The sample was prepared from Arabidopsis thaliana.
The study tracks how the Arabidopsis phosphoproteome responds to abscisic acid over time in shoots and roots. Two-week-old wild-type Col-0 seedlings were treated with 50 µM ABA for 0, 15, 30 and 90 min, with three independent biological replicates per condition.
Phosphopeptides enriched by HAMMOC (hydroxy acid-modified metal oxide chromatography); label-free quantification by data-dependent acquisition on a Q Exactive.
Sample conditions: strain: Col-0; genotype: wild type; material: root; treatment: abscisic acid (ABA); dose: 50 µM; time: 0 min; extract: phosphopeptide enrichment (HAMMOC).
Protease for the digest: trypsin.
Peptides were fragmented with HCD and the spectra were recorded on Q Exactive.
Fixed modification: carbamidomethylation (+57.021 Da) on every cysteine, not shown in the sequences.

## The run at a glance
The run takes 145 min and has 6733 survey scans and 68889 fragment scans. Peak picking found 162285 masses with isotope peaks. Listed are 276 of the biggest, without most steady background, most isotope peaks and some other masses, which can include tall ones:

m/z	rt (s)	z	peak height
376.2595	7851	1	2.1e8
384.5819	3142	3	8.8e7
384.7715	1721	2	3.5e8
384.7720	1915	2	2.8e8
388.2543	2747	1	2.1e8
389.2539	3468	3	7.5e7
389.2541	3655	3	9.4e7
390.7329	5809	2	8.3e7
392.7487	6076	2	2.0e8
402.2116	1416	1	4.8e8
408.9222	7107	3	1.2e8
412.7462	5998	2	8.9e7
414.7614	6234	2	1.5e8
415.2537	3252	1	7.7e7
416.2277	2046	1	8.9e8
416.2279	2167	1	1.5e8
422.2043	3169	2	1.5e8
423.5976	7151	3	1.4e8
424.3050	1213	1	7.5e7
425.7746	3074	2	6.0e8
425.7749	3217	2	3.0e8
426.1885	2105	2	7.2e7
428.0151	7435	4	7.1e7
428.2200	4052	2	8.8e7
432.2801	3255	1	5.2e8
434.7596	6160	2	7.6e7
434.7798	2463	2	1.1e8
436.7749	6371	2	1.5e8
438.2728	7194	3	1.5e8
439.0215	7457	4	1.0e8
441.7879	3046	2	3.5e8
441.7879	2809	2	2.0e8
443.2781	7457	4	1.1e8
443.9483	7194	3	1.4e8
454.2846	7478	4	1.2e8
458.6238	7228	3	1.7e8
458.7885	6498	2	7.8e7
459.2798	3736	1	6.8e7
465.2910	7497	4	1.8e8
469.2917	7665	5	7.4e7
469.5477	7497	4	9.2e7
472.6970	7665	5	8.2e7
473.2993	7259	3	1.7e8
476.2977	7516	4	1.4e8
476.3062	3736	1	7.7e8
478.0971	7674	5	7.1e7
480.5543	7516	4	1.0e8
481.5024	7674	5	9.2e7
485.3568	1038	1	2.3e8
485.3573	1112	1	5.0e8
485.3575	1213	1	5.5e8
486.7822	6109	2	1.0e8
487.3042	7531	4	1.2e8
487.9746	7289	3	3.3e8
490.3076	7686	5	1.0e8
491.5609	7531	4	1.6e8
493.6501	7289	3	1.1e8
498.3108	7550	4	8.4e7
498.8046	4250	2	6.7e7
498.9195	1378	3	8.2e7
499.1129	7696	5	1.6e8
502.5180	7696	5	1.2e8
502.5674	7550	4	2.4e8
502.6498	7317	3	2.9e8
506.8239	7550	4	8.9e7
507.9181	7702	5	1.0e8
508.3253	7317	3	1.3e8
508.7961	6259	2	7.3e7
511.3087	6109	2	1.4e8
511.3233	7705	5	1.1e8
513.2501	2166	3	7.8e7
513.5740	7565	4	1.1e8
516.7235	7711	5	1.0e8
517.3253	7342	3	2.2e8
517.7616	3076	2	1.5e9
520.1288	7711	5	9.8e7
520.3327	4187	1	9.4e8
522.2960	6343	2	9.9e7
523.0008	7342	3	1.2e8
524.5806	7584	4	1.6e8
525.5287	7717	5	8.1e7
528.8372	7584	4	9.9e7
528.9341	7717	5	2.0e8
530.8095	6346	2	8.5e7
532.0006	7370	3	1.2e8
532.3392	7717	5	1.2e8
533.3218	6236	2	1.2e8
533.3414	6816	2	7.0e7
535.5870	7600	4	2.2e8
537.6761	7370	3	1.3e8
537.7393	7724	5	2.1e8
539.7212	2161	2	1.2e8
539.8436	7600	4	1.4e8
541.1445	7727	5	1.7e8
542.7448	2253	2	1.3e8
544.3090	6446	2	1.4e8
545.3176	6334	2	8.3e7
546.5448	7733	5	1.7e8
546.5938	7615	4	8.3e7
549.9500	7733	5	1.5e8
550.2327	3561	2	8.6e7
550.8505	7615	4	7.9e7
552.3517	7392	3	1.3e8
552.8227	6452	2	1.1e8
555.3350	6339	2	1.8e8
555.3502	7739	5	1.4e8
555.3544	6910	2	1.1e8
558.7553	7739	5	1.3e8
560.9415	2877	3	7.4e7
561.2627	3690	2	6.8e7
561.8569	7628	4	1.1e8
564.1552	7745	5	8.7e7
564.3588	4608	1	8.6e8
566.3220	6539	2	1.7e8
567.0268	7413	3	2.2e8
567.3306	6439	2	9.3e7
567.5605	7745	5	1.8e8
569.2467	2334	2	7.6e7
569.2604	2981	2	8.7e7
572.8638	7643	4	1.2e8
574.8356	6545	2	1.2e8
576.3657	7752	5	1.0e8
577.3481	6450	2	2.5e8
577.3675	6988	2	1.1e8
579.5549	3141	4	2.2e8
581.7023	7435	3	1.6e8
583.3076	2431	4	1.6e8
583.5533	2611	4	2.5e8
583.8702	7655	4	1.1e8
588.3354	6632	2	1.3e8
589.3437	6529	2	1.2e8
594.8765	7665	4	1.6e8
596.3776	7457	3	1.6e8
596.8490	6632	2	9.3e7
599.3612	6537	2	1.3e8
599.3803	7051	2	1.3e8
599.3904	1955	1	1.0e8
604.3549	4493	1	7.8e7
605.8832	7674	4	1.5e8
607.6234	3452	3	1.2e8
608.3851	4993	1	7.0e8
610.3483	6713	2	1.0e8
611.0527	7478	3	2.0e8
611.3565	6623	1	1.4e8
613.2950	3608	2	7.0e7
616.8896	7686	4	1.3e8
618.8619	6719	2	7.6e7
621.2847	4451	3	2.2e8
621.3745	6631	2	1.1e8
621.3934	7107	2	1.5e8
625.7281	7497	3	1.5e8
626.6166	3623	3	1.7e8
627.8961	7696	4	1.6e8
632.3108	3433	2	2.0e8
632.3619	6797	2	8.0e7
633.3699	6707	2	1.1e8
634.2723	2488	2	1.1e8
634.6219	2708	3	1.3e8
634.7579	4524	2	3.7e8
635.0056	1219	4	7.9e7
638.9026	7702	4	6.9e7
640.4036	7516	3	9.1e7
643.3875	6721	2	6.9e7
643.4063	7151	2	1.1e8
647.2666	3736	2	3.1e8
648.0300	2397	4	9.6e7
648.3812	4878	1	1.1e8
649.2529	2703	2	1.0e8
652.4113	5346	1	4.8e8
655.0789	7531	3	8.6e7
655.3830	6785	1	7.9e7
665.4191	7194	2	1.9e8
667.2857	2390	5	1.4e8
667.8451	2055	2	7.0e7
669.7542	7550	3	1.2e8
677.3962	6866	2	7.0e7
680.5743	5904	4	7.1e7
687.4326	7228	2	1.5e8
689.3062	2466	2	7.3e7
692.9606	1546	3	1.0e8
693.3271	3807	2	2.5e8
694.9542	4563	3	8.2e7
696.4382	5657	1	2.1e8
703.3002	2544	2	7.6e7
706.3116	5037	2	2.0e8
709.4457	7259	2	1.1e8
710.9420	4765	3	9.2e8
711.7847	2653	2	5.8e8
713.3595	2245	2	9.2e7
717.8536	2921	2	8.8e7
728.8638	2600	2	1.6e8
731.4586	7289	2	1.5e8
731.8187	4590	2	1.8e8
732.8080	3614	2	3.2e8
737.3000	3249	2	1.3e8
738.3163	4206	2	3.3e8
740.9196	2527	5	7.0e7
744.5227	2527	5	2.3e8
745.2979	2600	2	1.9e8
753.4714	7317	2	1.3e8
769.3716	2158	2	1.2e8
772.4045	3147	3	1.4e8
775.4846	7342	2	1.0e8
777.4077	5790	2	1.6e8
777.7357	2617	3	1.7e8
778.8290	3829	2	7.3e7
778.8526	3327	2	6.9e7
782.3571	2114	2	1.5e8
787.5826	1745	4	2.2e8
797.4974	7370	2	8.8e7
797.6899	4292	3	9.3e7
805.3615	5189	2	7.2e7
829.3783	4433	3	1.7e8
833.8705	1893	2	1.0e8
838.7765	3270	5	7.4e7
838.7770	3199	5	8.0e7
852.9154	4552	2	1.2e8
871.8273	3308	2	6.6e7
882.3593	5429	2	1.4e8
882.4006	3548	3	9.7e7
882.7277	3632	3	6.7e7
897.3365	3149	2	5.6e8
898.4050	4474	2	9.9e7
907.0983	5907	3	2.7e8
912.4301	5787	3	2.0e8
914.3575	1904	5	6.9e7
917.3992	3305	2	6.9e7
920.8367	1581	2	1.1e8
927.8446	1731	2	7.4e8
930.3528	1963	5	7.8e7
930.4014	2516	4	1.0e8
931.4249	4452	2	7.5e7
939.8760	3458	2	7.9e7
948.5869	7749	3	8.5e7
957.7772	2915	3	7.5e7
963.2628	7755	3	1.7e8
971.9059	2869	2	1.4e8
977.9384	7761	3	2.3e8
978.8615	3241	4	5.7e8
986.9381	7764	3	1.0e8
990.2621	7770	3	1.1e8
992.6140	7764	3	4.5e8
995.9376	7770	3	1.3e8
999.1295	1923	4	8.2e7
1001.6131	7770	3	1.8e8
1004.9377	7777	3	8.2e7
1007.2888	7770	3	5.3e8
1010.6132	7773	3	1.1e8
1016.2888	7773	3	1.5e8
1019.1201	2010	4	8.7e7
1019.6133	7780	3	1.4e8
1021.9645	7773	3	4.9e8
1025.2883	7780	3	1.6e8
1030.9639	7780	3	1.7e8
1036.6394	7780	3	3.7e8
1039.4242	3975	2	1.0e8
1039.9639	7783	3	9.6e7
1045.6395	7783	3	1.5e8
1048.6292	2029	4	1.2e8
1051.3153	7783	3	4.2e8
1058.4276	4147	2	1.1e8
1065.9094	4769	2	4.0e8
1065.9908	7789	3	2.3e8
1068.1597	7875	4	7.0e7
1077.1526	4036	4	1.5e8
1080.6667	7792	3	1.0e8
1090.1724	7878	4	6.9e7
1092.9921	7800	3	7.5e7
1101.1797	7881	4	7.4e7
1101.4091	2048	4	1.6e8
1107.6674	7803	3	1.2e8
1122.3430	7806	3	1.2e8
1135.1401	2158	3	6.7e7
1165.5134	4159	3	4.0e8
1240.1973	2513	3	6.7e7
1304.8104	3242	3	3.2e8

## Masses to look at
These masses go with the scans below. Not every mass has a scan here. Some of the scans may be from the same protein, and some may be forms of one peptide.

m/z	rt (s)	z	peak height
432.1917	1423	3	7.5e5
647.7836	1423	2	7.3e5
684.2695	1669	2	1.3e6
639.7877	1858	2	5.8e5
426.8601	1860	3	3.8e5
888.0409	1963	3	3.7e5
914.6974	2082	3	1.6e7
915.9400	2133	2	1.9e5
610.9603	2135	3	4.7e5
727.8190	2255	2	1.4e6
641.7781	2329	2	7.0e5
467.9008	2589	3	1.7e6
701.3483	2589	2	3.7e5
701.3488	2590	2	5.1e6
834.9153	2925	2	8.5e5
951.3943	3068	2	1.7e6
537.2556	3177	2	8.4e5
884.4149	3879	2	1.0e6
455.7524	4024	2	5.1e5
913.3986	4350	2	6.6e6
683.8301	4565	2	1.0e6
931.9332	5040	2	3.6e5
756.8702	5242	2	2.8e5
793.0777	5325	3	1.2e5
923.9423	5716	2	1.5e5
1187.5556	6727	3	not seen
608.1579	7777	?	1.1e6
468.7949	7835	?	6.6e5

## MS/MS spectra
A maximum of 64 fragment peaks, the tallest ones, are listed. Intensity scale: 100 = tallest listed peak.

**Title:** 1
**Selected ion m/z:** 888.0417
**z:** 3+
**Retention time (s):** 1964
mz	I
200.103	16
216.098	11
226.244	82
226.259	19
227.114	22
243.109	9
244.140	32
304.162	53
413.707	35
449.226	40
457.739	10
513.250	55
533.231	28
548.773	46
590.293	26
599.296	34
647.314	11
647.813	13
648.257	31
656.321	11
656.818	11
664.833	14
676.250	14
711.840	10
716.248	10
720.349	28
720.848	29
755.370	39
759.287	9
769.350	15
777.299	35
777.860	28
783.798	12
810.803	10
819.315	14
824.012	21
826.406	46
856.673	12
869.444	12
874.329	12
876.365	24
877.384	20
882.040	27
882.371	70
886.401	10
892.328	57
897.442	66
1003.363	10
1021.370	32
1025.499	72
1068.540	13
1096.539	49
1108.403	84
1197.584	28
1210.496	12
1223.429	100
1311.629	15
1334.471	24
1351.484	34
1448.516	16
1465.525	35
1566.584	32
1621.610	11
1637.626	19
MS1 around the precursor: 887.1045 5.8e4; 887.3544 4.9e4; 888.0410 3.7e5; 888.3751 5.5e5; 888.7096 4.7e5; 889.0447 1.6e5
Likeliest peptide: SRPGDLEAAQATNQDSEDEDNDER - 0.99
Ion assignments: 1223.429: y10, 1108.403: y9, 1025.499: b10, 882.371: precursor-NH3+++, 897.442: b9, 892.328: y7, 304.162: y2, 1096.539: b11, 548.773: b11++, 826.406: b8, 449.226: b9++, 755.370: b7, 413.707: b8++, 777.299: y6, 1465.525: y12, 1351.484: y11, 599.296: b12++, 1021.370: y8, 1566.584: y13, 244.140: b2, 648.257: y5, 720.848: b14++ 13C, 1197.584: b12, 533.231: y4, 777.860: b15++, 720.349: b14++, 882.040: precursor-H2O+++, 590.293: b12-H2O++, 1334.471: y11-NH3, 227.114: b2-NH3, 877.384: b17-NH3++, 1637.626: y14, 1448.516: y12-NH3, 200.103: internal-AQ, 1311.629: b13, 769.350: b15-NH3++, 819.315: y14++, 676.250: y11++, 1068.540: a11, 647.813: b13-H2O++ 13C, 783.798: y13++, 869.444: a9, 656.818: b13++ 13C, 656.321: b13++, 647.314: b13-H2O++, 216.098: internal-TN, 1003.363: y8-H2O, 810.803: y14-NH3++, 711.840: b14-NH3++, 243.109: internal-NQ, 759.287: y6-H2O

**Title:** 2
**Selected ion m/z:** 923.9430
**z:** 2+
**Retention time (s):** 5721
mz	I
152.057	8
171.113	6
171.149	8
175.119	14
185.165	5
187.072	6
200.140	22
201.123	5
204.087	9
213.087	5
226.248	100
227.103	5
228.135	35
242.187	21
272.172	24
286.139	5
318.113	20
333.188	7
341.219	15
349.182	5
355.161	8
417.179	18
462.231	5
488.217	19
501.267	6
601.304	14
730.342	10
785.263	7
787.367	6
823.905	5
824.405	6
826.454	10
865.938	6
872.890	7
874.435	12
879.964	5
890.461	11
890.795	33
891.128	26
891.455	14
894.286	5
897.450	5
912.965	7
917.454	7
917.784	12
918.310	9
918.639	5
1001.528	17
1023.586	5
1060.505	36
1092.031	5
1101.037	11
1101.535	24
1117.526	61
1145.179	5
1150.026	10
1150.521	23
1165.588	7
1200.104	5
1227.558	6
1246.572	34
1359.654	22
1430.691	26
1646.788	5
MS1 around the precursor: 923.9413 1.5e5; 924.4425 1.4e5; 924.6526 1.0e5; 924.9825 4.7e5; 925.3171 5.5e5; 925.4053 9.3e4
Likeliest peptide: DAMVALEGPSWEVETGR - 0.90
Ion assignments: 1117.526: y10, 1060.505: y9, 1246.572: y11, 1430.691: y13, 1359.654: y12, 318.113: b3, 488.217: b5, 417.179: b4, 601.304: b6, 175.119: y1, 730.342: b7, 333.188: y3, 787.367: b8, 187.072: b2, 462.231: y4

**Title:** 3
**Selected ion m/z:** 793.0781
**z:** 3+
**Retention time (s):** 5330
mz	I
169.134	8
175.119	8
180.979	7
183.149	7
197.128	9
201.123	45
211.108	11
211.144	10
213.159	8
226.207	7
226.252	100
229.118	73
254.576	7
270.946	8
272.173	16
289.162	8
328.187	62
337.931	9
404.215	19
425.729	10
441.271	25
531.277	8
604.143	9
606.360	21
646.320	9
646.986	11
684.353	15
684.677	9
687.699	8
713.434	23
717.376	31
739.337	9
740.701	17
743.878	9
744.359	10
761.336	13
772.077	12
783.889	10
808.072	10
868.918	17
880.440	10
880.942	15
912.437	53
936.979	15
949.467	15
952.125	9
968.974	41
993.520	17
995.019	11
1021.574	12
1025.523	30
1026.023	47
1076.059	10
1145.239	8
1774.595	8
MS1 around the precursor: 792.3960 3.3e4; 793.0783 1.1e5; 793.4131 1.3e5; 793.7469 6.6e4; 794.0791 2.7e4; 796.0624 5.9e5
Likeliest peptide: DLVILSGGHTIGM[+15.9949]GHCPLLTNR - 0.90
Ion assignments: 229.118: b2, 328.187: b3, 912.437: y17++, 1026.023: y19++ 13C, 201.123: a2, 968.974: y18++, 1025.523: y19++, 441.271: b4, 713.434: y6, 868.918: y16++, 993.520: y19-CH4SO++, 936.979: y18-CH4SO++, 684.353: b14++, 880.942: y17-CH4SO++ 13C, 211.108: b2-H2O, 211.144: internal-PL, 880.440: y17-CH4SO++, 743.878: b15-H2O++, 289.162: y2, 175.119: y1, 213.159: internal-LV, 183.149: internal-PL-CO

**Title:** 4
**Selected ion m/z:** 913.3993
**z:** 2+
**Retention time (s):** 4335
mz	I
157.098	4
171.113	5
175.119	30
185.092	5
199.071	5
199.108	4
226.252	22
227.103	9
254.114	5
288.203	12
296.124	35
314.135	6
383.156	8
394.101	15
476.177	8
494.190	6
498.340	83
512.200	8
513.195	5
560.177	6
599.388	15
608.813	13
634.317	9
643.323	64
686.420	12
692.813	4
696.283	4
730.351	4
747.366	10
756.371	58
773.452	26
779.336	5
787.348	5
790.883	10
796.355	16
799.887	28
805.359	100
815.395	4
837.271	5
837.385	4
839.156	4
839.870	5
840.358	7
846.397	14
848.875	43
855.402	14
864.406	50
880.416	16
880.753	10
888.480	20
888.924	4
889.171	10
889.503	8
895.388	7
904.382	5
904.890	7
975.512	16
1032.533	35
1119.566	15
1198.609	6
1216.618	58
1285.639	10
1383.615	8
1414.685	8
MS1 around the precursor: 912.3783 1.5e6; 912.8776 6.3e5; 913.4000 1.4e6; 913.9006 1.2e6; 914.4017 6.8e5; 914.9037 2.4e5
Likeliest peptide: [+42.0106]-SSPES[+79.9663]PSGSDSSTPLIR - 0.50 / [+42.0106]-SSPES[+79.9663]PSGSDSSTPLLR - 0.50
Leucine and isoleucine cannot be told apart here.
Ion assignments, assuming the first: 805.359: y15++, 498.340: y4, 643.323: y13-H3PO4++, 1216.618: y12, 756.371: y15-H3PO4++, 864.406: precursor-H3PO4++, 848.875: y16++, 1032.533: y10, 296.124: b3-H2O, 175.119: y1, 799.887: y16-H3PO4++, 773.452: y7, 888.480: y8, 975.512: y9, 796.355: y15-H2O++, 599.388: y5, 1119.566: y11, 394.101: internal-PES[+79.9663], 608.813: y12++, 686.420: y6, 288.203: y2, 1285.639: y13-H3PO4, 227.103: internal-PE, 512.200: b5-H3PO4, 1383.615: y13, 1414.685: y14-H3PO4, 904.890: precursor-NH3++, 840.358: y16-NH3++, 314.135: b3, 1198.609: y12-H2O, 839.870: y16-H2O++, 199.071: b2-H2O, 171.113: internal-TP-CO, 185.092: internal-SP, 696.283: b7-H3PO4, 157.098: internal-SP-CO, 199.108: internal-TP

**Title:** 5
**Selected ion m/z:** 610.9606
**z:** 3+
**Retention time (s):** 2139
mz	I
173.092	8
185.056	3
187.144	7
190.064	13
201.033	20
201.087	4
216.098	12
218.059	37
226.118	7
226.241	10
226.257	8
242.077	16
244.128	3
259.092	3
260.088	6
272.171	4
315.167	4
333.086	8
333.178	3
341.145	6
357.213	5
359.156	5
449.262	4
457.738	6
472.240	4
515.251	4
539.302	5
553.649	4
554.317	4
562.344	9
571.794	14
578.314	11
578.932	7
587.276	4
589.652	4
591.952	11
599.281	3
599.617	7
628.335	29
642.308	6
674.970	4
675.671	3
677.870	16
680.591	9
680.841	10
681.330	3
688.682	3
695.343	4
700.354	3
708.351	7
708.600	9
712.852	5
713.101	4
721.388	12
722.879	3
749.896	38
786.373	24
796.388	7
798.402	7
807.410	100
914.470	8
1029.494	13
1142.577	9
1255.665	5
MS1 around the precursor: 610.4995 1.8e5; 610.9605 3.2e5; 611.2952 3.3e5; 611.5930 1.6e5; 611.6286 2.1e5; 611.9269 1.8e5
Likeliest peptide: GCDGSVLLDKPNNQGEK - 0.99
Ion assignments: 807.410: y15++, 749.896: y14++, 218.059: b2, 628.335: y11++, 786.373: y7, 677.870: y12++, 242.077: internal-DGS-H2O, 571.794: y10++, 190.064: a2, 1029.494: y9, 721.388: y13++, 591.952: y16+++, 1142.577: y10, 333.086: b3, 914.470: y8, 798.402: y15-H2O++, 260.088: internal-DGS, 457.738: y8++, 359.156: internal-DGSV, 1255.665: y11, 357.213: internal-LDK, 515.251: y9++, 315.167: y3-H2O, 333.178: y3, 244.128: internal-DK

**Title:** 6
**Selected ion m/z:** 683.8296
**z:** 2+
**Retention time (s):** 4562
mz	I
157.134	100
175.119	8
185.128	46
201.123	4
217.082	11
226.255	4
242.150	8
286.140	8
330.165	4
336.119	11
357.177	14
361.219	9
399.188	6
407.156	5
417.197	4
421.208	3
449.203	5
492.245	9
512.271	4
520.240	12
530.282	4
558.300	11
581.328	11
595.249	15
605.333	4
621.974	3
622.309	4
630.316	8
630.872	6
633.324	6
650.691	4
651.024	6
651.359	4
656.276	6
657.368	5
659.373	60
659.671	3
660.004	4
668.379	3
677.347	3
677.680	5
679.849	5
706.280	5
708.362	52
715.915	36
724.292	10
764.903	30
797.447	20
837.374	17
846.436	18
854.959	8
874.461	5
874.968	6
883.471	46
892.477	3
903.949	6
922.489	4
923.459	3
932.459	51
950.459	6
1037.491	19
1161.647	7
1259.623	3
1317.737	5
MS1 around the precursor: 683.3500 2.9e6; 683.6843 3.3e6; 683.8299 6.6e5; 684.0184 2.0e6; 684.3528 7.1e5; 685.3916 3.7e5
Likeliest peptide: TDISLLEPSS[+79.9663]PK - 0.75 / TDISLLEPS[+79.9663]SPK - 0.25
These differ only in where the modification sits.
Ion assignments, assuming the first: 1037.491: y9, 837.374: y7, 595.249: y5, 217.082: b2, 724.292: y6, 399.188: b4-H2O, 950.459: y8, 706.280: y6-H2O, 330.165: b3, 417.197: b4, 512.271: b5-H2O, 530.282: b5

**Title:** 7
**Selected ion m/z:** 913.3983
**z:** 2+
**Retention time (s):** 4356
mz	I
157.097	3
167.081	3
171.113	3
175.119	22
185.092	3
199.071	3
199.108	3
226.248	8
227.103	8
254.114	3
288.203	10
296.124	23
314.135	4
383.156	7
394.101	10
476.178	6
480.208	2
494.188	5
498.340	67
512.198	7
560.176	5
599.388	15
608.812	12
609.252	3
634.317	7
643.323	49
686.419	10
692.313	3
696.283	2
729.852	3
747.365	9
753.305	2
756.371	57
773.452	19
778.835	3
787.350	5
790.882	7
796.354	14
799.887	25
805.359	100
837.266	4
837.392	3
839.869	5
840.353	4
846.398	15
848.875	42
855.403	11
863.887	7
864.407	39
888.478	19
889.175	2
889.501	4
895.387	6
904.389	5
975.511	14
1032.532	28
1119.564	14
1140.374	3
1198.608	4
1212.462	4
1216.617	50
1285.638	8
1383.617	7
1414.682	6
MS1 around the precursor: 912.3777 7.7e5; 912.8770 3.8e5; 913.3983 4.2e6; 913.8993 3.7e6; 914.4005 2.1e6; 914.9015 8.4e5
Likeliest peptide: [+42.0106]-SSPES[+79.9663]PSGSDSSTPLIR - 0.50 / [+42.0106]-SSPES[+79.9663]PSGSDSSTPLLR - 0.50
Leucine and isoleucine cannot be told apart here.
Ion assignments, assuming the first: 805.359: y15++, 498.340: y4, 756.371: y15-H3PO4++, 1216.617: y12, 643.323: y13-H3PO4++, 848.875: y16++, 864.407: precursor-H3PO4++, 1032.532: y10, 799.887: y16-H3PO4++, 296.124: b3-H2O, 175.119: y1, 773.452: y7, 888.478: y8, 599.388: y5, 796.354: y15-H2O++, 975.511: y9, 1119.564: y11, 608.812: y12++, 686.419: y6, 288.203: y2, 394.101: internal-PES[+79.9663], 227.103: internal-PE, 1285.638: y13-H3PO4, 512.198: b5-H3PO4, 1383.617: y13, 1414.682: y14-H3PO4, 904.389: precursor-H2O++, 839.869: y16-H2O++, 314.135: b3, 1198.608: y12-H2O, 171.113: internal-TP-CO, 692.313: y13++, 609.252: b6-H3PO4, 199.071: b2-H2O, 185.092: internal-SP, 199.108: internal-TP, 157.097: internal-SP-CO, 1140.374: b11, 167.081: internal-SP-H2O, 696.283: b7-H3PO4, 753.305: b8-H3PO4

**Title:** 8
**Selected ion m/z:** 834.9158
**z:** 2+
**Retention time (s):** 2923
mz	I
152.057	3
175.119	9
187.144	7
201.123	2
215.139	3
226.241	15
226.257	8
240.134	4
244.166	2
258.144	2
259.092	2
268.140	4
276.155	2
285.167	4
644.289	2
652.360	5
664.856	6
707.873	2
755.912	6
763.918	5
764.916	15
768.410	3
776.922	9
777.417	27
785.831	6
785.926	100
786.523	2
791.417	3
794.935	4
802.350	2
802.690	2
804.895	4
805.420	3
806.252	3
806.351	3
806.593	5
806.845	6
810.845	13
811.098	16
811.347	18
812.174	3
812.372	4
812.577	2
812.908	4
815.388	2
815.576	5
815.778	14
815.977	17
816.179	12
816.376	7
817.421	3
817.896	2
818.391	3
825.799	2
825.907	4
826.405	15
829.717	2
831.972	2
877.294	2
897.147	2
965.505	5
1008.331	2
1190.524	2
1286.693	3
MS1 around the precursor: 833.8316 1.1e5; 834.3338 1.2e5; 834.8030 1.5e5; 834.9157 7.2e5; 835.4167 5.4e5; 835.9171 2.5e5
Likeliest peptide: [-17.0265]-QRS[+79.9663]IRPTTVGYTAR - 0.45
Ion assignments: 785.926: precursor-H3PO4++, 826.405: precursor-NH3++, 175.119: y1, 965.505: y9, 652.360: y12-H3PO4++, 240.134: internal-TVG-H2O, 268.140: b2, 825.907: precursor-H2O++, 258.144: internal-TVG

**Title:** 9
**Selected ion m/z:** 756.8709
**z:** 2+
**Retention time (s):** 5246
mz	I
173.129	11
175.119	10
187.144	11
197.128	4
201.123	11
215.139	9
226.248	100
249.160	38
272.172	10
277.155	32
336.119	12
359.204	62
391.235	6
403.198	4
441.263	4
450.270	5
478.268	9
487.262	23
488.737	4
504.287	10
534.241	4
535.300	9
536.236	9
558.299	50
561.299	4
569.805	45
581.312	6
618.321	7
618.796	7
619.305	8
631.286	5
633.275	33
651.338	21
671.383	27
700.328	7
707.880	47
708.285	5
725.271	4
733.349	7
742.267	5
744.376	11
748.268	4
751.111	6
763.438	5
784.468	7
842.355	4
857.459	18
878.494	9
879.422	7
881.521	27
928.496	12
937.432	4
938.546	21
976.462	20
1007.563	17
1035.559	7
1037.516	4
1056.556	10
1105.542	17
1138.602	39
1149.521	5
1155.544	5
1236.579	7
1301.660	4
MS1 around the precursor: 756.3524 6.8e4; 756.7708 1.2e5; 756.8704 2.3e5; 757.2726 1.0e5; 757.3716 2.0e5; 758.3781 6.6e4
Likeliest peptide: IYMS[+79.9663]GPLLAQPSR - 0.99
Ion assignments: 359.204: y3, 558.299: y5, 707.880: precursor-H3PO4++, 569.805: y11-H3PO4++, 1138.602: y11-H3PO4, 249.160: a2, 277.155: b2, 881.521: y8, 671.383: y6, 487.262: y4, 938.546: y9, 651.338: y12-H3PO4++, 857.459: b8-H3PO4, 1105.542: y10, 1007.563: y10-H3PO4, 928.496: b9-H3PO4, 744.376: b7-H3PO4, 175.119: y1, 1056.556: b10-H3PO4, 504.287: y10-H3PO4++, 700.328: y12++, 618.796: y11++, 784.468: y7, 1236.579: y11, 631.286: b6-H3PO4, 1301.660: y12-H3PO4, 534.241: b5-H3PO4, 441.263: y8++, 937.432: b8-H2O, 842.355: b7

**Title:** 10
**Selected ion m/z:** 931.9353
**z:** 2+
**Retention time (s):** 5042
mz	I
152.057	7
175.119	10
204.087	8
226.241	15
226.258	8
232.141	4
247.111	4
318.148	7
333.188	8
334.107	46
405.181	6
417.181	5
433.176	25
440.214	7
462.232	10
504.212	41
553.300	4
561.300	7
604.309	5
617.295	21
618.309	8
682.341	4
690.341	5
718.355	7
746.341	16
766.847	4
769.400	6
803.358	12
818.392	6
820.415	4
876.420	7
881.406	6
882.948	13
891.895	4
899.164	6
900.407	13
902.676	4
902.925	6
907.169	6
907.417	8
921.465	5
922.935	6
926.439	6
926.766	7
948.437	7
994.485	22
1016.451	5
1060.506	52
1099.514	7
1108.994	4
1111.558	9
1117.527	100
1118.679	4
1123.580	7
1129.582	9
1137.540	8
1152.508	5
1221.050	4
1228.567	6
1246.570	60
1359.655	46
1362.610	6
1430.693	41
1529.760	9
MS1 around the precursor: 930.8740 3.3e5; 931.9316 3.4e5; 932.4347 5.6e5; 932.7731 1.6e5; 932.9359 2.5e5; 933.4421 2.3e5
Relative to scan 2, this peptide measures about 15.98 Da heavier. Shared peaks include that scan's y1, y3, y4, y9, y10, y11, y12 and y13. Moved by the same mass: that scan's b3 to 334.107, b4 to 433.176, b5 to 504.212, b6 to 617.295, b7 to 746.341.
Likeliest peptide: DAM[+15.9949]VALEGPSWEVETGR - 0.99
Ion assignments: 1117.527: y10, 1246.570: y11, 1060.506: y9, 334.107: b3, 1359.655: y12, 504.212: b5, 1430.693: y13, 433.176: b4, 617.295: b6, 746.341: b7, 900.407: b9, 803.358: b8, 175.119: y1, 462.232: y4, 1529.760: y14, 333.188: y3, 561.300: y5, 318.148: internal-AM[+15.9949]V, 1099.514: y10-H2O, 876.420: y7, 440.214: b5-CH4SO, 405.181: a4, 922.935: precursor-H2O++, 1228.567: y11-H2O, 690.341: y6, 232.141: y2, 553.300: b6-CH4SO, 682.341: b7-CH4SO, 247.111: internal-M[+15.9949]V

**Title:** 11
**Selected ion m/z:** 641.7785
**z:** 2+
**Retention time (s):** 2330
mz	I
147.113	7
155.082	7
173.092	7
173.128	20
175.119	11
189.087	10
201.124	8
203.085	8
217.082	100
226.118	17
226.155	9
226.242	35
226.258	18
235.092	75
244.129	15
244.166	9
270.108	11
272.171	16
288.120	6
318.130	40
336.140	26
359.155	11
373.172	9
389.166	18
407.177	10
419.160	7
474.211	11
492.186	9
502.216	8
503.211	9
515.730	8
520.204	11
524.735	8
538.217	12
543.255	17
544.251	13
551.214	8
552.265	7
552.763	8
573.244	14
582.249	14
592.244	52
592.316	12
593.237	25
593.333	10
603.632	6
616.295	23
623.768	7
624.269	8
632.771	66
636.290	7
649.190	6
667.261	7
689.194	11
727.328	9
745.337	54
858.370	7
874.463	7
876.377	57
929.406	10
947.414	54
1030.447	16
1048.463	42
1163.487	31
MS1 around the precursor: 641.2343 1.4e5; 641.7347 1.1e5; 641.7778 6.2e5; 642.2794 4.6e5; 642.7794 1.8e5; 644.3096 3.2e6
Likeliest peptide: DKDGSLEMATDT - 0.99
Ion assignments: 217.082: y2-H2O, 235.092: y2, 632.771: precursor-H2O++, 876.377: b8, 745.337: b7, 947.414: b9, 1048.463: b10, 318.130: y3-H2O, 1163.487: b11, 336.140: y3, 616.295: b6, 173.128: internal-SL-CO, 389.166: y4-H2O, 226.118: b2-H2O, 1030.447: b10-H2O, 244.129: b2, 573.244: b11-H2O++, 582.249: b11++, 538.217: y5, 520.204: y5-H2O, 359.155: b3, 270.108: internal-ATD-H2O, 474.211: b9++, 929.406: b9-H2O, 407.177: y4, 727.328: b7-H2O, 503.211: b5, 373.172: b7++, 201.124: internal-SL, 203.085: internal-MA, 524.735: b10++, 515.730: b10-H2O++, 667.261: y6, 858.370: b8-H2O, 155.082: internal-AT-H2O, 419.160: internal-MATD, 173.092: internal-AT, 288.120: internal-ATD

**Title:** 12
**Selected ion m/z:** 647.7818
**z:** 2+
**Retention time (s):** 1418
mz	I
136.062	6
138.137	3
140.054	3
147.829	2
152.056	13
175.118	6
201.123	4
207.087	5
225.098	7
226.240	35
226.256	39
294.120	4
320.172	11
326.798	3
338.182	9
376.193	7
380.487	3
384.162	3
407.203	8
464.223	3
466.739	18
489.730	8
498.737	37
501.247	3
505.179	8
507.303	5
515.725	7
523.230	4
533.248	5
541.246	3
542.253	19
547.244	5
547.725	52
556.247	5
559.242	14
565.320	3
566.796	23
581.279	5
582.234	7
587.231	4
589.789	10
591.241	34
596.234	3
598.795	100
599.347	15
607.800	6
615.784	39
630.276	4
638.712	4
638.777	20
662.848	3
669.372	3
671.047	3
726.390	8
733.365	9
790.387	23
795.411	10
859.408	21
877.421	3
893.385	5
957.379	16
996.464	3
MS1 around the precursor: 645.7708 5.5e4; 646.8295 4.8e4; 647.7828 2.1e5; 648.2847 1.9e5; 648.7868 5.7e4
Likeliest peptide: ISHS[+79.9663]GPLM[+15.9949]SNR - 0.99
Ion assignments: 598.795: precursor-H3PO4++, 547.725: y9++, 615.784: precursor-CH4SO++, 498.737: y9-H3PO4++, 591.241: y10++, 790.387: y7, 859.408: y8-H3PO4, 638.777: precursor-H2O++, 542.253: y10-H3PO4++, 957.379: y8, 559.242: y10-CH4SO++, 320.172: b3-H2O, 338.182: b3, 733.365: y6, 726.390: y7-CH4SO, 505.179: b4, 407.203: b4-H3PO4, 376.193: y3, 582.234: y10-H2O++, 515.725: y9-CH4SO++, 225.098: internal-SH, 175.118: y1, 893.385: y8-CH4SO, 207.087: internal-SH-H2O, 201.123: b2, 523.230: y4, 464.223: b5-H3PO4, 996.464: y9-H3PO4

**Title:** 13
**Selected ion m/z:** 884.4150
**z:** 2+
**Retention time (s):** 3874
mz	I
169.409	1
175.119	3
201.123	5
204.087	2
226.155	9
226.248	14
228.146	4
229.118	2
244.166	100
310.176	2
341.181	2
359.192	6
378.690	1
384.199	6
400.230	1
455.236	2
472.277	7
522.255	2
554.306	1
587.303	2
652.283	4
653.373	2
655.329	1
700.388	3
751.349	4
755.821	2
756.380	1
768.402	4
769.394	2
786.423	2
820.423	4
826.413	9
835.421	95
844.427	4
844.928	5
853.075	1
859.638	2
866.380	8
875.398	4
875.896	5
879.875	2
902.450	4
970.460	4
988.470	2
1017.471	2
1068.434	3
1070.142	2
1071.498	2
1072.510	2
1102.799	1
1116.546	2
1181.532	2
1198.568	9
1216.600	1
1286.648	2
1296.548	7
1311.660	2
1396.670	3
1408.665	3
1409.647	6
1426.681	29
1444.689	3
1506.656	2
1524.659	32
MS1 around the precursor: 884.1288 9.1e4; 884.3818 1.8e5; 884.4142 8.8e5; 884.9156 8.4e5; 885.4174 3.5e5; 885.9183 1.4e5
Likeliest peptide: RASS[+79.9663]AVVDSDLDIDPK - 0.75 / RAS[+79.9663]SAVVDSDLDIDPK - 0.25
These differ only in where the modification sits.
Ion assignments, assuming the first: 244.166: y2, 835.421: precursor-H3PO4++, 1524.659: b14, 1426.681: b14-H3PO4, 226.155: y2-H2O, 1198.568: b12-H3PO4, 866.380: b8, 472.277: y4, 1296.548: b12, 1409.647: b13, 384.199: b4-H3PO4, 359.192: y3, 875.896: precursor-NH3++, 201.123: internal-DL-CO, 768.402: b8-H3PO4, 875.398: precursor-H2O++, 652.283: b6, 902.450: y8, 751.349: b7, 228.146: b2, 970.460: b10-H3PO4, 700.388: y6, 1068.434: b10, 455.236: b5-H3PO4, 229.118: internal-DL, 1311.660: b13-H3PO4, 1286.648: y12, 1116.546: y10, 1181.532: b11, 587.303: y5, 1506.656: b14-H2O, 341.181: y3-H2O, 1017.471: y9, 653.373: b7-H3PO4, 554.306: b6-H3PO4

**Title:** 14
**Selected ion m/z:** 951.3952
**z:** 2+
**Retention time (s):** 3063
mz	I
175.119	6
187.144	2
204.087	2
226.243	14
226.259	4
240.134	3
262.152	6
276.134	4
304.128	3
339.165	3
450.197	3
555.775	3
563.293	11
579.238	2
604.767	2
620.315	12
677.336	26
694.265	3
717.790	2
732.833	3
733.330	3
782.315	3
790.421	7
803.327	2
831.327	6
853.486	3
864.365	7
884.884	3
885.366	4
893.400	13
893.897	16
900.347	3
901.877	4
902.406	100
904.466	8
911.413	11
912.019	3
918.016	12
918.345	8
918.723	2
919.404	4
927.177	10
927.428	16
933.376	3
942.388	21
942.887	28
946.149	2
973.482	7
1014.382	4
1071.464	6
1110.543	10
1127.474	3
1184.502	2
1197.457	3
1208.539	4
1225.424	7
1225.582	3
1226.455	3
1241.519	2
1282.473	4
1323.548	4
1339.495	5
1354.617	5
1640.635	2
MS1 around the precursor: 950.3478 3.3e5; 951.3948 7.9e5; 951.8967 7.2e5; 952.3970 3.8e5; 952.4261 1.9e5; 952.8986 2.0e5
Likeliest peptide: SSFQEDHS[+79.9663]NIGGPGFSR - 0.99
Ion assignments: 902.406: precursor-H3PO4++, 942.887: precursor-NH3++, 677.336: y7, 942.388: precursor-H2O++, 620.315: y6, 563.293: y5, 1110.543: y11-H3PO4, 904.466: y9, 973.482: y10-H3PO4, 790.421: y8, 864.365: y15++, 831.327: b7, 1071.464: y10, 175.119: y1, 262.152: y2, 1354.617: y13-H3PO4, 1339.495: b12, 1282.473: b11, 276.134: internal-FQ, 1323.548: y12, 1014.382: b9-H3PO4, 304.128: b3-H2O, 1225.582: y12-H3PO4, 900.347: b8-H3PO4, 694.265: b6, 450.197: b4, 1127.474: b10-H3PO4, 782.315: y14-NH3++, 555.775: y11-H3PO4++, 1241.519: b12-H3PO4, 579.238: b5, 803.327: a7, 1640.635: b15, 717.790: y13-H2O++, 604.767: y11++, 1184.502: b11-H3PO4

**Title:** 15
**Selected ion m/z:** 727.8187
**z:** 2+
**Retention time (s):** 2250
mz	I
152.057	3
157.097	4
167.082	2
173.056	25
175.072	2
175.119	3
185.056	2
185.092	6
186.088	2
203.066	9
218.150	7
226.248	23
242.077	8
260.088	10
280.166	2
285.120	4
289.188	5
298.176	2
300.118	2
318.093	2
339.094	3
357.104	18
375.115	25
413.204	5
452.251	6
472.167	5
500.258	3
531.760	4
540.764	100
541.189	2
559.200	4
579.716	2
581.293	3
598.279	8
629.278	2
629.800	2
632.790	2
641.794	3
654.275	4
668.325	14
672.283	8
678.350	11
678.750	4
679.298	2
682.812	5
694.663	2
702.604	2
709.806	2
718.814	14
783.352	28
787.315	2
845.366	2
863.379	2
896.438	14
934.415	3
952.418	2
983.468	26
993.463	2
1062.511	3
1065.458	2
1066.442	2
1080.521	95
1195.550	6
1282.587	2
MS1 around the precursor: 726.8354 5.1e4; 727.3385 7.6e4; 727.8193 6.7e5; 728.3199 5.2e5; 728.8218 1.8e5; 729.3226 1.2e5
Likeliest peptide: GDSDPSLDSEYAAK - 0.99
Ion assignments: 540.764: y10++, 1080.521: y10, 783.352: y7, 983.468: y9, 375.115: b4, 173.056: b2, 357.104: b4-H2O, 718.814: precursor-H2O++, 668.325: y6, 896.438: y8, 260.088: b3, 203.066: internal-DS, 598.279: y11++, 242.077: b3-H2O, 672.283: b7, 218.150: y2, 1195.550: y11, 452.251: y4, 185.092: internal-PS, 472.167: b5, 413.204: internal-DPSL, 289.188: y3, 654.275: b7-H2O, 559.200: b6, 157.097: internal-PS-CO, 531.760: y10-H2O++, 1062.511: y10-H2O, 641.794: y12++, 581.293: y5, 318.093: internal-DSD, 1282.587: y12, 541.189: b6-H2O, 632.790: y12-H2O++, 175.072: internal-DS-CO, 280.166: internal-PSL-H2O, 185.056: internal-DS-H2O, 167.082: internal-PS-H2O, 787.315: b8, 629.278: internal-PSLDSE, 300.118: internal-SDP, 298.176: internal-PSL

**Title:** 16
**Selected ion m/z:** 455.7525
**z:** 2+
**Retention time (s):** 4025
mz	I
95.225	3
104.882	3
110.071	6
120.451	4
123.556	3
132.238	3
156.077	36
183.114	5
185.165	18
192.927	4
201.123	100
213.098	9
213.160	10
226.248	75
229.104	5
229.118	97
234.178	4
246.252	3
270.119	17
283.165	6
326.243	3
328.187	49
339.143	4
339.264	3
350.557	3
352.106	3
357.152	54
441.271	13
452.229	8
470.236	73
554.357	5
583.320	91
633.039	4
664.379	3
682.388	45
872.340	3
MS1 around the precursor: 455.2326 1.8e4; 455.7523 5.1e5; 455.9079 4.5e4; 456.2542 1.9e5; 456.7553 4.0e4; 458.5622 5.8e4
Against scan 3, the neutral mass is about 1466.72 Da lighter. Recurring here: that scan's b2, b3 and b4.
Likeliest peptide: DLVILSGGH - 0.99
Ion assignments: 201.123: a2, 229.118: b2, 583.320: y6, 470.236: y5, 357.152: y4, 328.187: b3, 682.388: y7, 156.077: y1, 185.165: internal-LV-CO, 270.119: y3, 441.271: b4, 213.160: internal-LV, 213.098: y2, 452.229: y5-H2O, 110.071: H immonium, 554.357: b5, 339.143: y4-H2O, 326.243: internal-LVI, 664.379: y7-H2O

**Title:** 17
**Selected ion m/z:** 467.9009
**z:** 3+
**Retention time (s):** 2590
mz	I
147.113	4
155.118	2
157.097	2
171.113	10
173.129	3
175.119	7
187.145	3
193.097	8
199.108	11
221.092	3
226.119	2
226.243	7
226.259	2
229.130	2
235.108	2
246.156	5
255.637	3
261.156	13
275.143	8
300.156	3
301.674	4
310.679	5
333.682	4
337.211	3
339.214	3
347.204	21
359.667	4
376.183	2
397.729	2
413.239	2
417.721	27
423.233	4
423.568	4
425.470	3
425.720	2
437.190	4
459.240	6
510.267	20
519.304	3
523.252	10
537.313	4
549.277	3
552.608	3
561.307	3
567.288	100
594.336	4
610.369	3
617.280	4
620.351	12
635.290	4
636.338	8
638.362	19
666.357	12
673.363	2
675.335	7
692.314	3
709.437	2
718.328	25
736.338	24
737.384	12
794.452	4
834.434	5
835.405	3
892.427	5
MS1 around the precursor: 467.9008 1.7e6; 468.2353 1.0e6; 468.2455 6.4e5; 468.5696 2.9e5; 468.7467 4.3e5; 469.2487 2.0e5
Likeliest peptide: S[+79.9663]IRPTTVGYTAR - 0.99
Ion assignments: 567.288: y5, 718.328: b6-H2O, 736.338: b6, 347.204: y3, 510.267: y4, 638.362: b6-H3PO4, 666.357: y6, 199.108: internal-PT, 171.113: internal-PT-CO, 193.097: internal-GY-CO, 275.143: y5-H2O++, 175.119: y1, 892.427: b8, 246.156: y2, 794.452: b8-H3PO4, 333.682: y6++, 617.280: b5-H2O, 359.667: b6-H2O++, 437.190: b3, 537.313: b5-H3PO4, 635.290: b5, 835.405: b7, 549.277: y5-H2O, 221.092: internal-GY, 561.307: y10++, 255.637: y4++, 339.214: b3-H3PO4, 300.156: internal-PTT, 425.720: y8-H2O++, 157.097: internal-VG, 397.729: b8-H3PO4++, 229.130: y2-NH3

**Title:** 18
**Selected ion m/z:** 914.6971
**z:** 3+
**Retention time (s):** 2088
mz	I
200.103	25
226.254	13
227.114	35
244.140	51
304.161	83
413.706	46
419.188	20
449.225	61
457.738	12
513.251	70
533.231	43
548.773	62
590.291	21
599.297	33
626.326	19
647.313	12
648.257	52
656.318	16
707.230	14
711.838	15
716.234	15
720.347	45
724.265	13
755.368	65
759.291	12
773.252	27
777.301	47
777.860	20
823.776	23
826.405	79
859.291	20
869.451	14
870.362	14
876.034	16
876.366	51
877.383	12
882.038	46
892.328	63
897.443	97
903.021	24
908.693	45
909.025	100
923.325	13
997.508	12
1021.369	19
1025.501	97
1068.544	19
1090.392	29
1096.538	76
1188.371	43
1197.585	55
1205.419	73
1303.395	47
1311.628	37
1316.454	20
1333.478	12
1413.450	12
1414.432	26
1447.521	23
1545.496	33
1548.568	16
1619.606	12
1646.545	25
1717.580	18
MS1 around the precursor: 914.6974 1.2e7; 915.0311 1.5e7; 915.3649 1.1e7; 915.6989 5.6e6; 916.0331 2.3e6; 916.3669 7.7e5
Compared with scan 1, this peptide measures about 79.97 Da heavier. Shared peaks include scan 1's b14++, b15++, y2, y4, y5, y6, y7 and y8. Moved by the same mass, divided by the ion's charge: that scan's y9 to 1188.371, y10 to 1303.395, y11++ to 716.234, y12 to 1545.496, y13 to 1646.545.
Likeliest peptide: SRPGDLEAAQATNQDS[+79.9663]EDEDNDER - 0.99
Ion assignments: 909.025: precursor-NH3+++, 1025.501: b10, 897.443: b9, 304.161: y2, 826.405: b8, 1096.538: b11, 1205.419: y10-H3PO4, 755.368: b7, 892.328: y7, 548.773: b11++, 449.225: b9++, 1197.585: b12, 648.257: y5, 244.140: b2, 1303.395: y10, 777.301: y6, 413.706: b8++, 882.038: precursor-H3PO4+++, 720.347: b14++, 908.693: precursor-H2O+++, 533.231: y4, 1188.371: y9, 1311.628: b13, 227.114: b2-NH3, 599.297: b12++, 1545.496: y12, 1090.392: y9-H3PO4, 773.252: y12++, 1414.432: y11-NH3, 1646.545: y13, 200.103: internal-AQ, 1447.521: y12-H3PO4, 823.776: y13++, 590.291: b12-H2O++, 777.860: b15++, 859.291: y14++, 419.188: y3, 1068.544: a11, 626.326: b6, 1021.369: y8, 1717.580: y14, 656.318: b13++, 1548.568: y13-H3PO4, 716.234: y11++, 711.838: b14-NH3++, 707.230: y11-H2O++, 869.451: a9, 923.325: y15++, 724.265: y12-H3PO4++, 1333.478: y11-H3PO4, 997.508: a10, 1413.450: y11-H2O, 647.313: b13-H2O++, 759.291: y6-H2O, 1619.606: y14-H3PO4

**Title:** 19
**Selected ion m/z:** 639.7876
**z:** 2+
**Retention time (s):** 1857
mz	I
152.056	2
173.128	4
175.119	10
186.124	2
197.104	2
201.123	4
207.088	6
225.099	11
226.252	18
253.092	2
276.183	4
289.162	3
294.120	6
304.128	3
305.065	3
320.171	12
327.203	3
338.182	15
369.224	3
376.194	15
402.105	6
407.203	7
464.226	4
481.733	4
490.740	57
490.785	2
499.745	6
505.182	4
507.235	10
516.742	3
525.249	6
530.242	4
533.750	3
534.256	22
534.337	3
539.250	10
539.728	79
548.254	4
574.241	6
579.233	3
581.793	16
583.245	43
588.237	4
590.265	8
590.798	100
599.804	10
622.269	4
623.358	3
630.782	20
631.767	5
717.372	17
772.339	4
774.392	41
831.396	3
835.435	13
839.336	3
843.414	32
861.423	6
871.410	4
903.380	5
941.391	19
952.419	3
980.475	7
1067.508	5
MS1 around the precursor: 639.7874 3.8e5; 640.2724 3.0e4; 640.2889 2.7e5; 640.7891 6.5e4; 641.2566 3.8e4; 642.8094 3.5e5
Compared with scan 12, the neutral mass is about 15.99 Da lighter. The peaks in common include that scan's b2, b3, b4, y1 and y3. Shifted by that mass, divided by the ion's charge: scan 12's y4 to 507.235, y6 to 717.372, y7 to 774.392, y8 to 941.391, y9++ to 539.728.
Likeliest peptide: ISHS[+79.9663]GPLMSNR - 0.99
Ion assignments: 590.798: precursor-H3PO4++, 539.728: y9++, 490.740: y9-H3PO4++, 583.245: y10++, 774.392: y7, 843.414: y8-H3PO4, 534.256: y10-H3PO4++, 630.782: precursor-H2O++, 941.391: y8, 717.372: y6, 376.194: y3, 338.182: b3, 320.171: b3-H2O, 225.099: internal-SH, 175.119: y1, 507.235: y4, 407.203: b4-H3PO4, 980.475: y9-H3PO4, 574.241: y10-H2O++, 207.088: internal-SH-H2O, 903.380: b8, 1067.508: y10-H3PO4, 464.226: b5-H3PO4, 772.339: b7, 505.182: b4, 201.123: b2, 173.128: a2, 305.065: internal-HS[+79.9663], 289.162: y2, 197.104: internal-SH-CO

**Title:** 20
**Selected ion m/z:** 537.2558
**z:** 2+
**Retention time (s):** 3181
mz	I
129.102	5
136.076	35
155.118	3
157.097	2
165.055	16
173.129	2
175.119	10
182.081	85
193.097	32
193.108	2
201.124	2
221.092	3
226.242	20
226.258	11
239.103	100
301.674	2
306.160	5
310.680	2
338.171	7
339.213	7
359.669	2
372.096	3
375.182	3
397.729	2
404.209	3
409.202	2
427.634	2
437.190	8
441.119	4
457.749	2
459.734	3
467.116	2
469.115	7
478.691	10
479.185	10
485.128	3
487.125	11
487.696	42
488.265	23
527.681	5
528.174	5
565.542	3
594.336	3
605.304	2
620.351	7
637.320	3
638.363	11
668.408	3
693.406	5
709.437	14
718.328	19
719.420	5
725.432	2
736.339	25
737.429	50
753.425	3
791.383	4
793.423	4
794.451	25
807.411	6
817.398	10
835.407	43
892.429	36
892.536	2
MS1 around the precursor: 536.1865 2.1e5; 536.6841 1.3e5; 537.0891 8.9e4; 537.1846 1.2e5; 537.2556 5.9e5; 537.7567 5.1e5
Relative to scan 17, this peptide measures about 328.18 Da lighter. The peaks in common include that scan's b3, b6, b7 and b8. Shifted by that mass: scan 17's y4 to 182.081 (y1 here), y5 to 239.103 (y2 here), y6 to 338.171 (y3 here).
Likeliest peptide: S[+79.9663]IRPTTVGY - 0.99
Ion assignments: 239.103: y2, 182.081: y1, 737.429: b7-H3PO4, 835.407: b7, 892.429: b8, 136.076: Y immonium, 736.339: b6, 794.451: b8-H3PO4, 488.265: precursor-H3PO4++, 718.328: b6-H2O, 638.363: b6-H3PO4, 817.398: b7-H2O, 437.190: b3, 338.171: y3, 339.213: b3-H3PO4, 807.411: a7, 129.102: internal-VG-CO, 793.423: y7, 221.092: y2-H2O, 637.320: y6, 397.729: b8-H3PO4++, 173.129: internal-TV-CO, 157.097: internal-VG, 201.124: internal-TV, 359.669: b6-H2O++

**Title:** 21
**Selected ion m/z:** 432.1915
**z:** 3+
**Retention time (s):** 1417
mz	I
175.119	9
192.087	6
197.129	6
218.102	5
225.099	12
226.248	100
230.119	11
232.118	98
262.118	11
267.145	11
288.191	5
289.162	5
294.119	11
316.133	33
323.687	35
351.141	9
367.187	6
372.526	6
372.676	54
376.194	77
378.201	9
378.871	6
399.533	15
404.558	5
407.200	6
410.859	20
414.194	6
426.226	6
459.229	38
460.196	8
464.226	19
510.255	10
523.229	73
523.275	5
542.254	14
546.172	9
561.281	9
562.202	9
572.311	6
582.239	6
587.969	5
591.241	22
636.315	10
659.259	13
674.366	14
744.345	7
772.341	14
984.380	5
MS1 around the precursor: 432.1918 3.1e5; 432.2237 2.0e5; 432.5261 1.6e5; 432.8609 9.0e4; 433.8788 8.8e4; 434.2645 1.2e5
Same neutral mass as scan 12, in a different charge state and at about the same time. Recurring here: scan 12's y1, y3, y4 and y10++.
Likeliest peptide: ISHS[+79.9663]GPLM[+15.9949]SNR - 0.60 / IS[+79.9663]HSGPLM[+15.9949]SNR - 0.35
These differ only in where the modification sits.
Ion assignments, assuming the first: 376.194: y3, 523.229: y4, 459.229: y4-CH4SO, 591.241: y10++, 410.859: precursor-CH4SO+++, 464.226: b5-H3PO4, 399.533: precursor-H3PO4+++, 772.341: b7, 674.366: b7-H3PO4, 542.254: y10-H3PO4++, 659.259: b6, 262.118: y4++, 230.119: y4-CH4SO++, 636.315: y5, 561.281: b6-H3PO4, 562.202: b5, 175.119: y1, 460.196: b8++, 744.345: a7, 572.311: y5-CH4SO, 407.200: b4-H3PO4, 582.239: y10-H2O++, 367.187: y6++, 289.162: y2

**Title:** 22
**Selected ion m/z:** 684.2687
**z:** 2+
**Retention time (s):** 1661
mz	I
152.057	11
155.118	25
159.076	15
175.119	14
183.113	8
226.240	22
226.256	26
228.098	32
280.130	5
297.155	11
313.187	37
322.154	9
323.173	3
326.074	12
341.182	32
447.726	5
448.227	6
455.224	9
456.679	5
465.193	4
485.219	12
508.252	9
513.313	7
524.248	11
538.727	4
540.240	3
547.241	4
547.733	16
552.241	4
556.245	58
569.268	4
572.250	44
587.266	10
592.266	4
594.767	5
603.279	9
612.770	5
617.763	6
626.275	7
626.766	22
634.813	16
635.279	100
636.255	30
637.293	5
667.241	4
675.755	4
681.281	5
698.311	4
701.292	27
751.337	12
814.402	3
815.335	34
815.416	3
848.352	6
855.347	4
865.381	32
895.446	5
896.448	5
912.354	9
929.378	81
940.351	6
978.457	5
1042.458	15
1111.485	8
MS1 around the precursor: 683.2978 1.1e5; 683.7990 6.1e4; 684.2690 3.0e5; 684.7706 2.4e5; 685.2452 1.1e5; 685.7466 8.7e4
Likeliest peptide: SAS[+79.9663]INNESYM[+15.9949]R - 0.99
Ion assignments: 635.279: precursor-H3PO4++, 929.378: y7, 556.245: y9-H3PO4++, 572.250: y4, 815.335: y6, 865.381: y7-CH4SO, 228.098: b3-H3PO4, 341.182: b4-H3PO4, 701.292: y5, 159.076: b2, 1042.458: y8, 175.119: y1, 751.337: y6-CH4SO, 326.074: b3, 485.219: y3, 322.154: y2, 912.354: y7-NH3, 455.224: b5-H3PO4, 508.252: y4-CH4SO, 1111.485: y9-H3PO4, 637.293: y5-CH4SO, 978.457: y8-CH4SO, 456.679: y7-NH3++, 698.311: b7-H3PO4, 675.755: precursor-NH3++, 465.193: y7++, 667.241: b6, 569.268: b6-H3PO4

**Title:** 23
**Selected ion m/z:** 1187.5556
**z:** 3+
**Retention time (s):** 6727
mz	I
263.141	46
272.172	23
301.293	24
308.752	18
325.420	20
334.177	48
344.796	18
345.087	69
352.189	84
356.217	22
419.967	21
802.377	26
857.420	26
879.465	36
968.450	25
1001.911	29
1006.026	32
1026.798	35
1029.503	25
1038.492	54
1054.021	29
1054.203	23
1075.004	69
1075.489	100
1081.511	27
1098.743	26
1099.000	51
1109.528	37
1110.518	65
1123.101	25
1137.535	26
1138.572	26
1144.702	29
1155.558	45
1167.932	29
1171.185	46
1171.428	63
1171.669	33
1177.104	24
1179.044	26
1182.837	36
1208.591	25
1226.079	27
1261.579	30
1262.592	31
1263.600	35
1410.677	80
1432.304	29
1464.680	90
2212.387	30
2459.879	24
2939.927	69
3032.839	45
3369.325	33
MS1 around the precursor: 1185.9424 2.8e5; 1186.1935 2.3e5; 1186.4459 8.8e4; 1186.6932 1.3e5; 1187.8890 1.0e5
Likeliest peptide: none found

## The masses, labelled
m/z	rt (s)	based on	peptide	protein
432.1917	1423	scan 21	ISHS[+79.9663]GPLM[+15.9949]SNR (site uncertain)	Protein kinase domain-containing protein (A0A178W4V0)
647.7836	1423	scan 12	ISHS[+79.9663]GPLM[+15.9949]SNR	Protein kinase domain-containing protein (A0A178W4V0)
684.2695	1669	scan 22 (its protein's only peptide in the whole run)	SAS[+79.9663]INNESYM[+15.9949]R	SLK2 (rests on one peptide)
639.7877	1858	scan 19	ISHS[+79.9663]GPLMSNR	Protein kinase domain-containing protein (A0A178W4V0)
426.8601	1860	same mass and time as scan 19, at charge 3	ISHS[+79.9663]GPLMSNR	Protein kinase domain-containing protein (A0A178W4V0)
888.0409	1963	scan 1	SRPGDLEAAQATNQDSEDEDNDER	RING-type E3 ubiquitin transferase (Q8LG38)
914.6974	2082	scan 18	SRPGDLEAAQATNQDS[+79.9663]EDEDNDER	RING-type E3 ubiquitin transferase (Q8LG38)
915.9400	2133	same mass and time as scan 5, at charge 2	GCDGSVLLDKPNNQGEK	PER27
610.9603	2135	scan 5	GCDGSVLLDKPNNQGEK	PER27
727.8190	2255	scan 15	GDSDPSLDSEYAAK	PER27
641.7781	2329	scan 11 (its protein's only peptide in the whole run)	DKDGSLEMATDT	hypothetical protein (A0A654ERL1) (rests on one peptide)
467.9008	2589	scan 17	S[+79.9663]IRPTTVGYTAR	ALA10
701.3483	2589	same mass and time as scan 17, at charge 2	S[+79.9663]IRPTTVGYTAR	ALA10
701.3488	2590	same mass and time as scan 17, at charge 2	S[+79.9663]IRPTTVGYTAR	ALA10
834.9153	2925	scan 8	[-17.0265]-QRS[+79.9663]IRPTTVGYTAR (only a guess)	ALA10, if the peptide is right
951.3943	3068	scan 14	SSFQEDHS[+79.9663]NIGGPGFSR	ALA10
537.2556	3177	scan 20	S[+79.9663]IRPTTVGY	ALA10
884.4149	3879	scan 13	RASS[+79.9663]AVVDSDLDIDPK (site uncertain)	Protein kinase domain-containing protein (A0A178W4V0)
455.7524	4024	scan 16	DLVILSGGH	PER27
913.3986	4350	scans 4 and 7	[+42.0106]-SSPES[+79.9663]PSGSDSSTPLIR (I or L uncertain)	RING-type E3 ubiquitin transferase (Q8LG38)
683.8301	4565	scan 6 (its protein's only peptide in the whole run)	TDISLLEPSS[+79.9663]PK (site uncertain)	At2g36220/F2H17.17 (Q9SJN3) (rests on one peptide)
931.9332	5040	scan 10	DAM[+15.9949]VALEGPSWEVETGR	PER27
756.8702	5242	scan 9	IYMS[+79.9663]GPLLAQPSR	Protein kinase domain-containing protein (A0A178W4V0)
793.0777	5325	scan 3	DLVILSGGHTIGM[+15.9949]GHCPLLTNR	PER27
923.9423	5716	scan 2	DAMVALEGPSWEVETGR	PER27
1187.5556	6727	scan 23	not assigned	-
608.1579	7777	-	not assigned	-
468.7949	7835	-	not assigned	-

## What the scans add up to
- Scans 1, 4, 7 and 18: 2 peptides of RING-type E3 ubiquitin transferase (Q8LG38). These scans cover residues 2-18 and 128-151 of its 343 residues.
- Scans 2, 3, 5, 10, 15 and 16: 5 peptides of Peroxidase 27 (PER27, Q43735). These scans cover residues 72-88, 129-145, 181-202 and 210-223 of its 321 residues.
- Scans 9, 12, 13, 19 and 21: 3 peptides of Protein kinase domain-containing protein (AXX17_At1g03000, A0A178W4V0). These scans cover residues 99-114, 612-622 and 704-716 of its 741 residues.
- Scans 14, 17 and 20: 3 peptides of Phospholipid-transporting ATPase 10 (ALA10, Q9LI83). These scans cover residues 24-40 and 1169-1180 of its 1202 residues. Scan 8 may belong here too.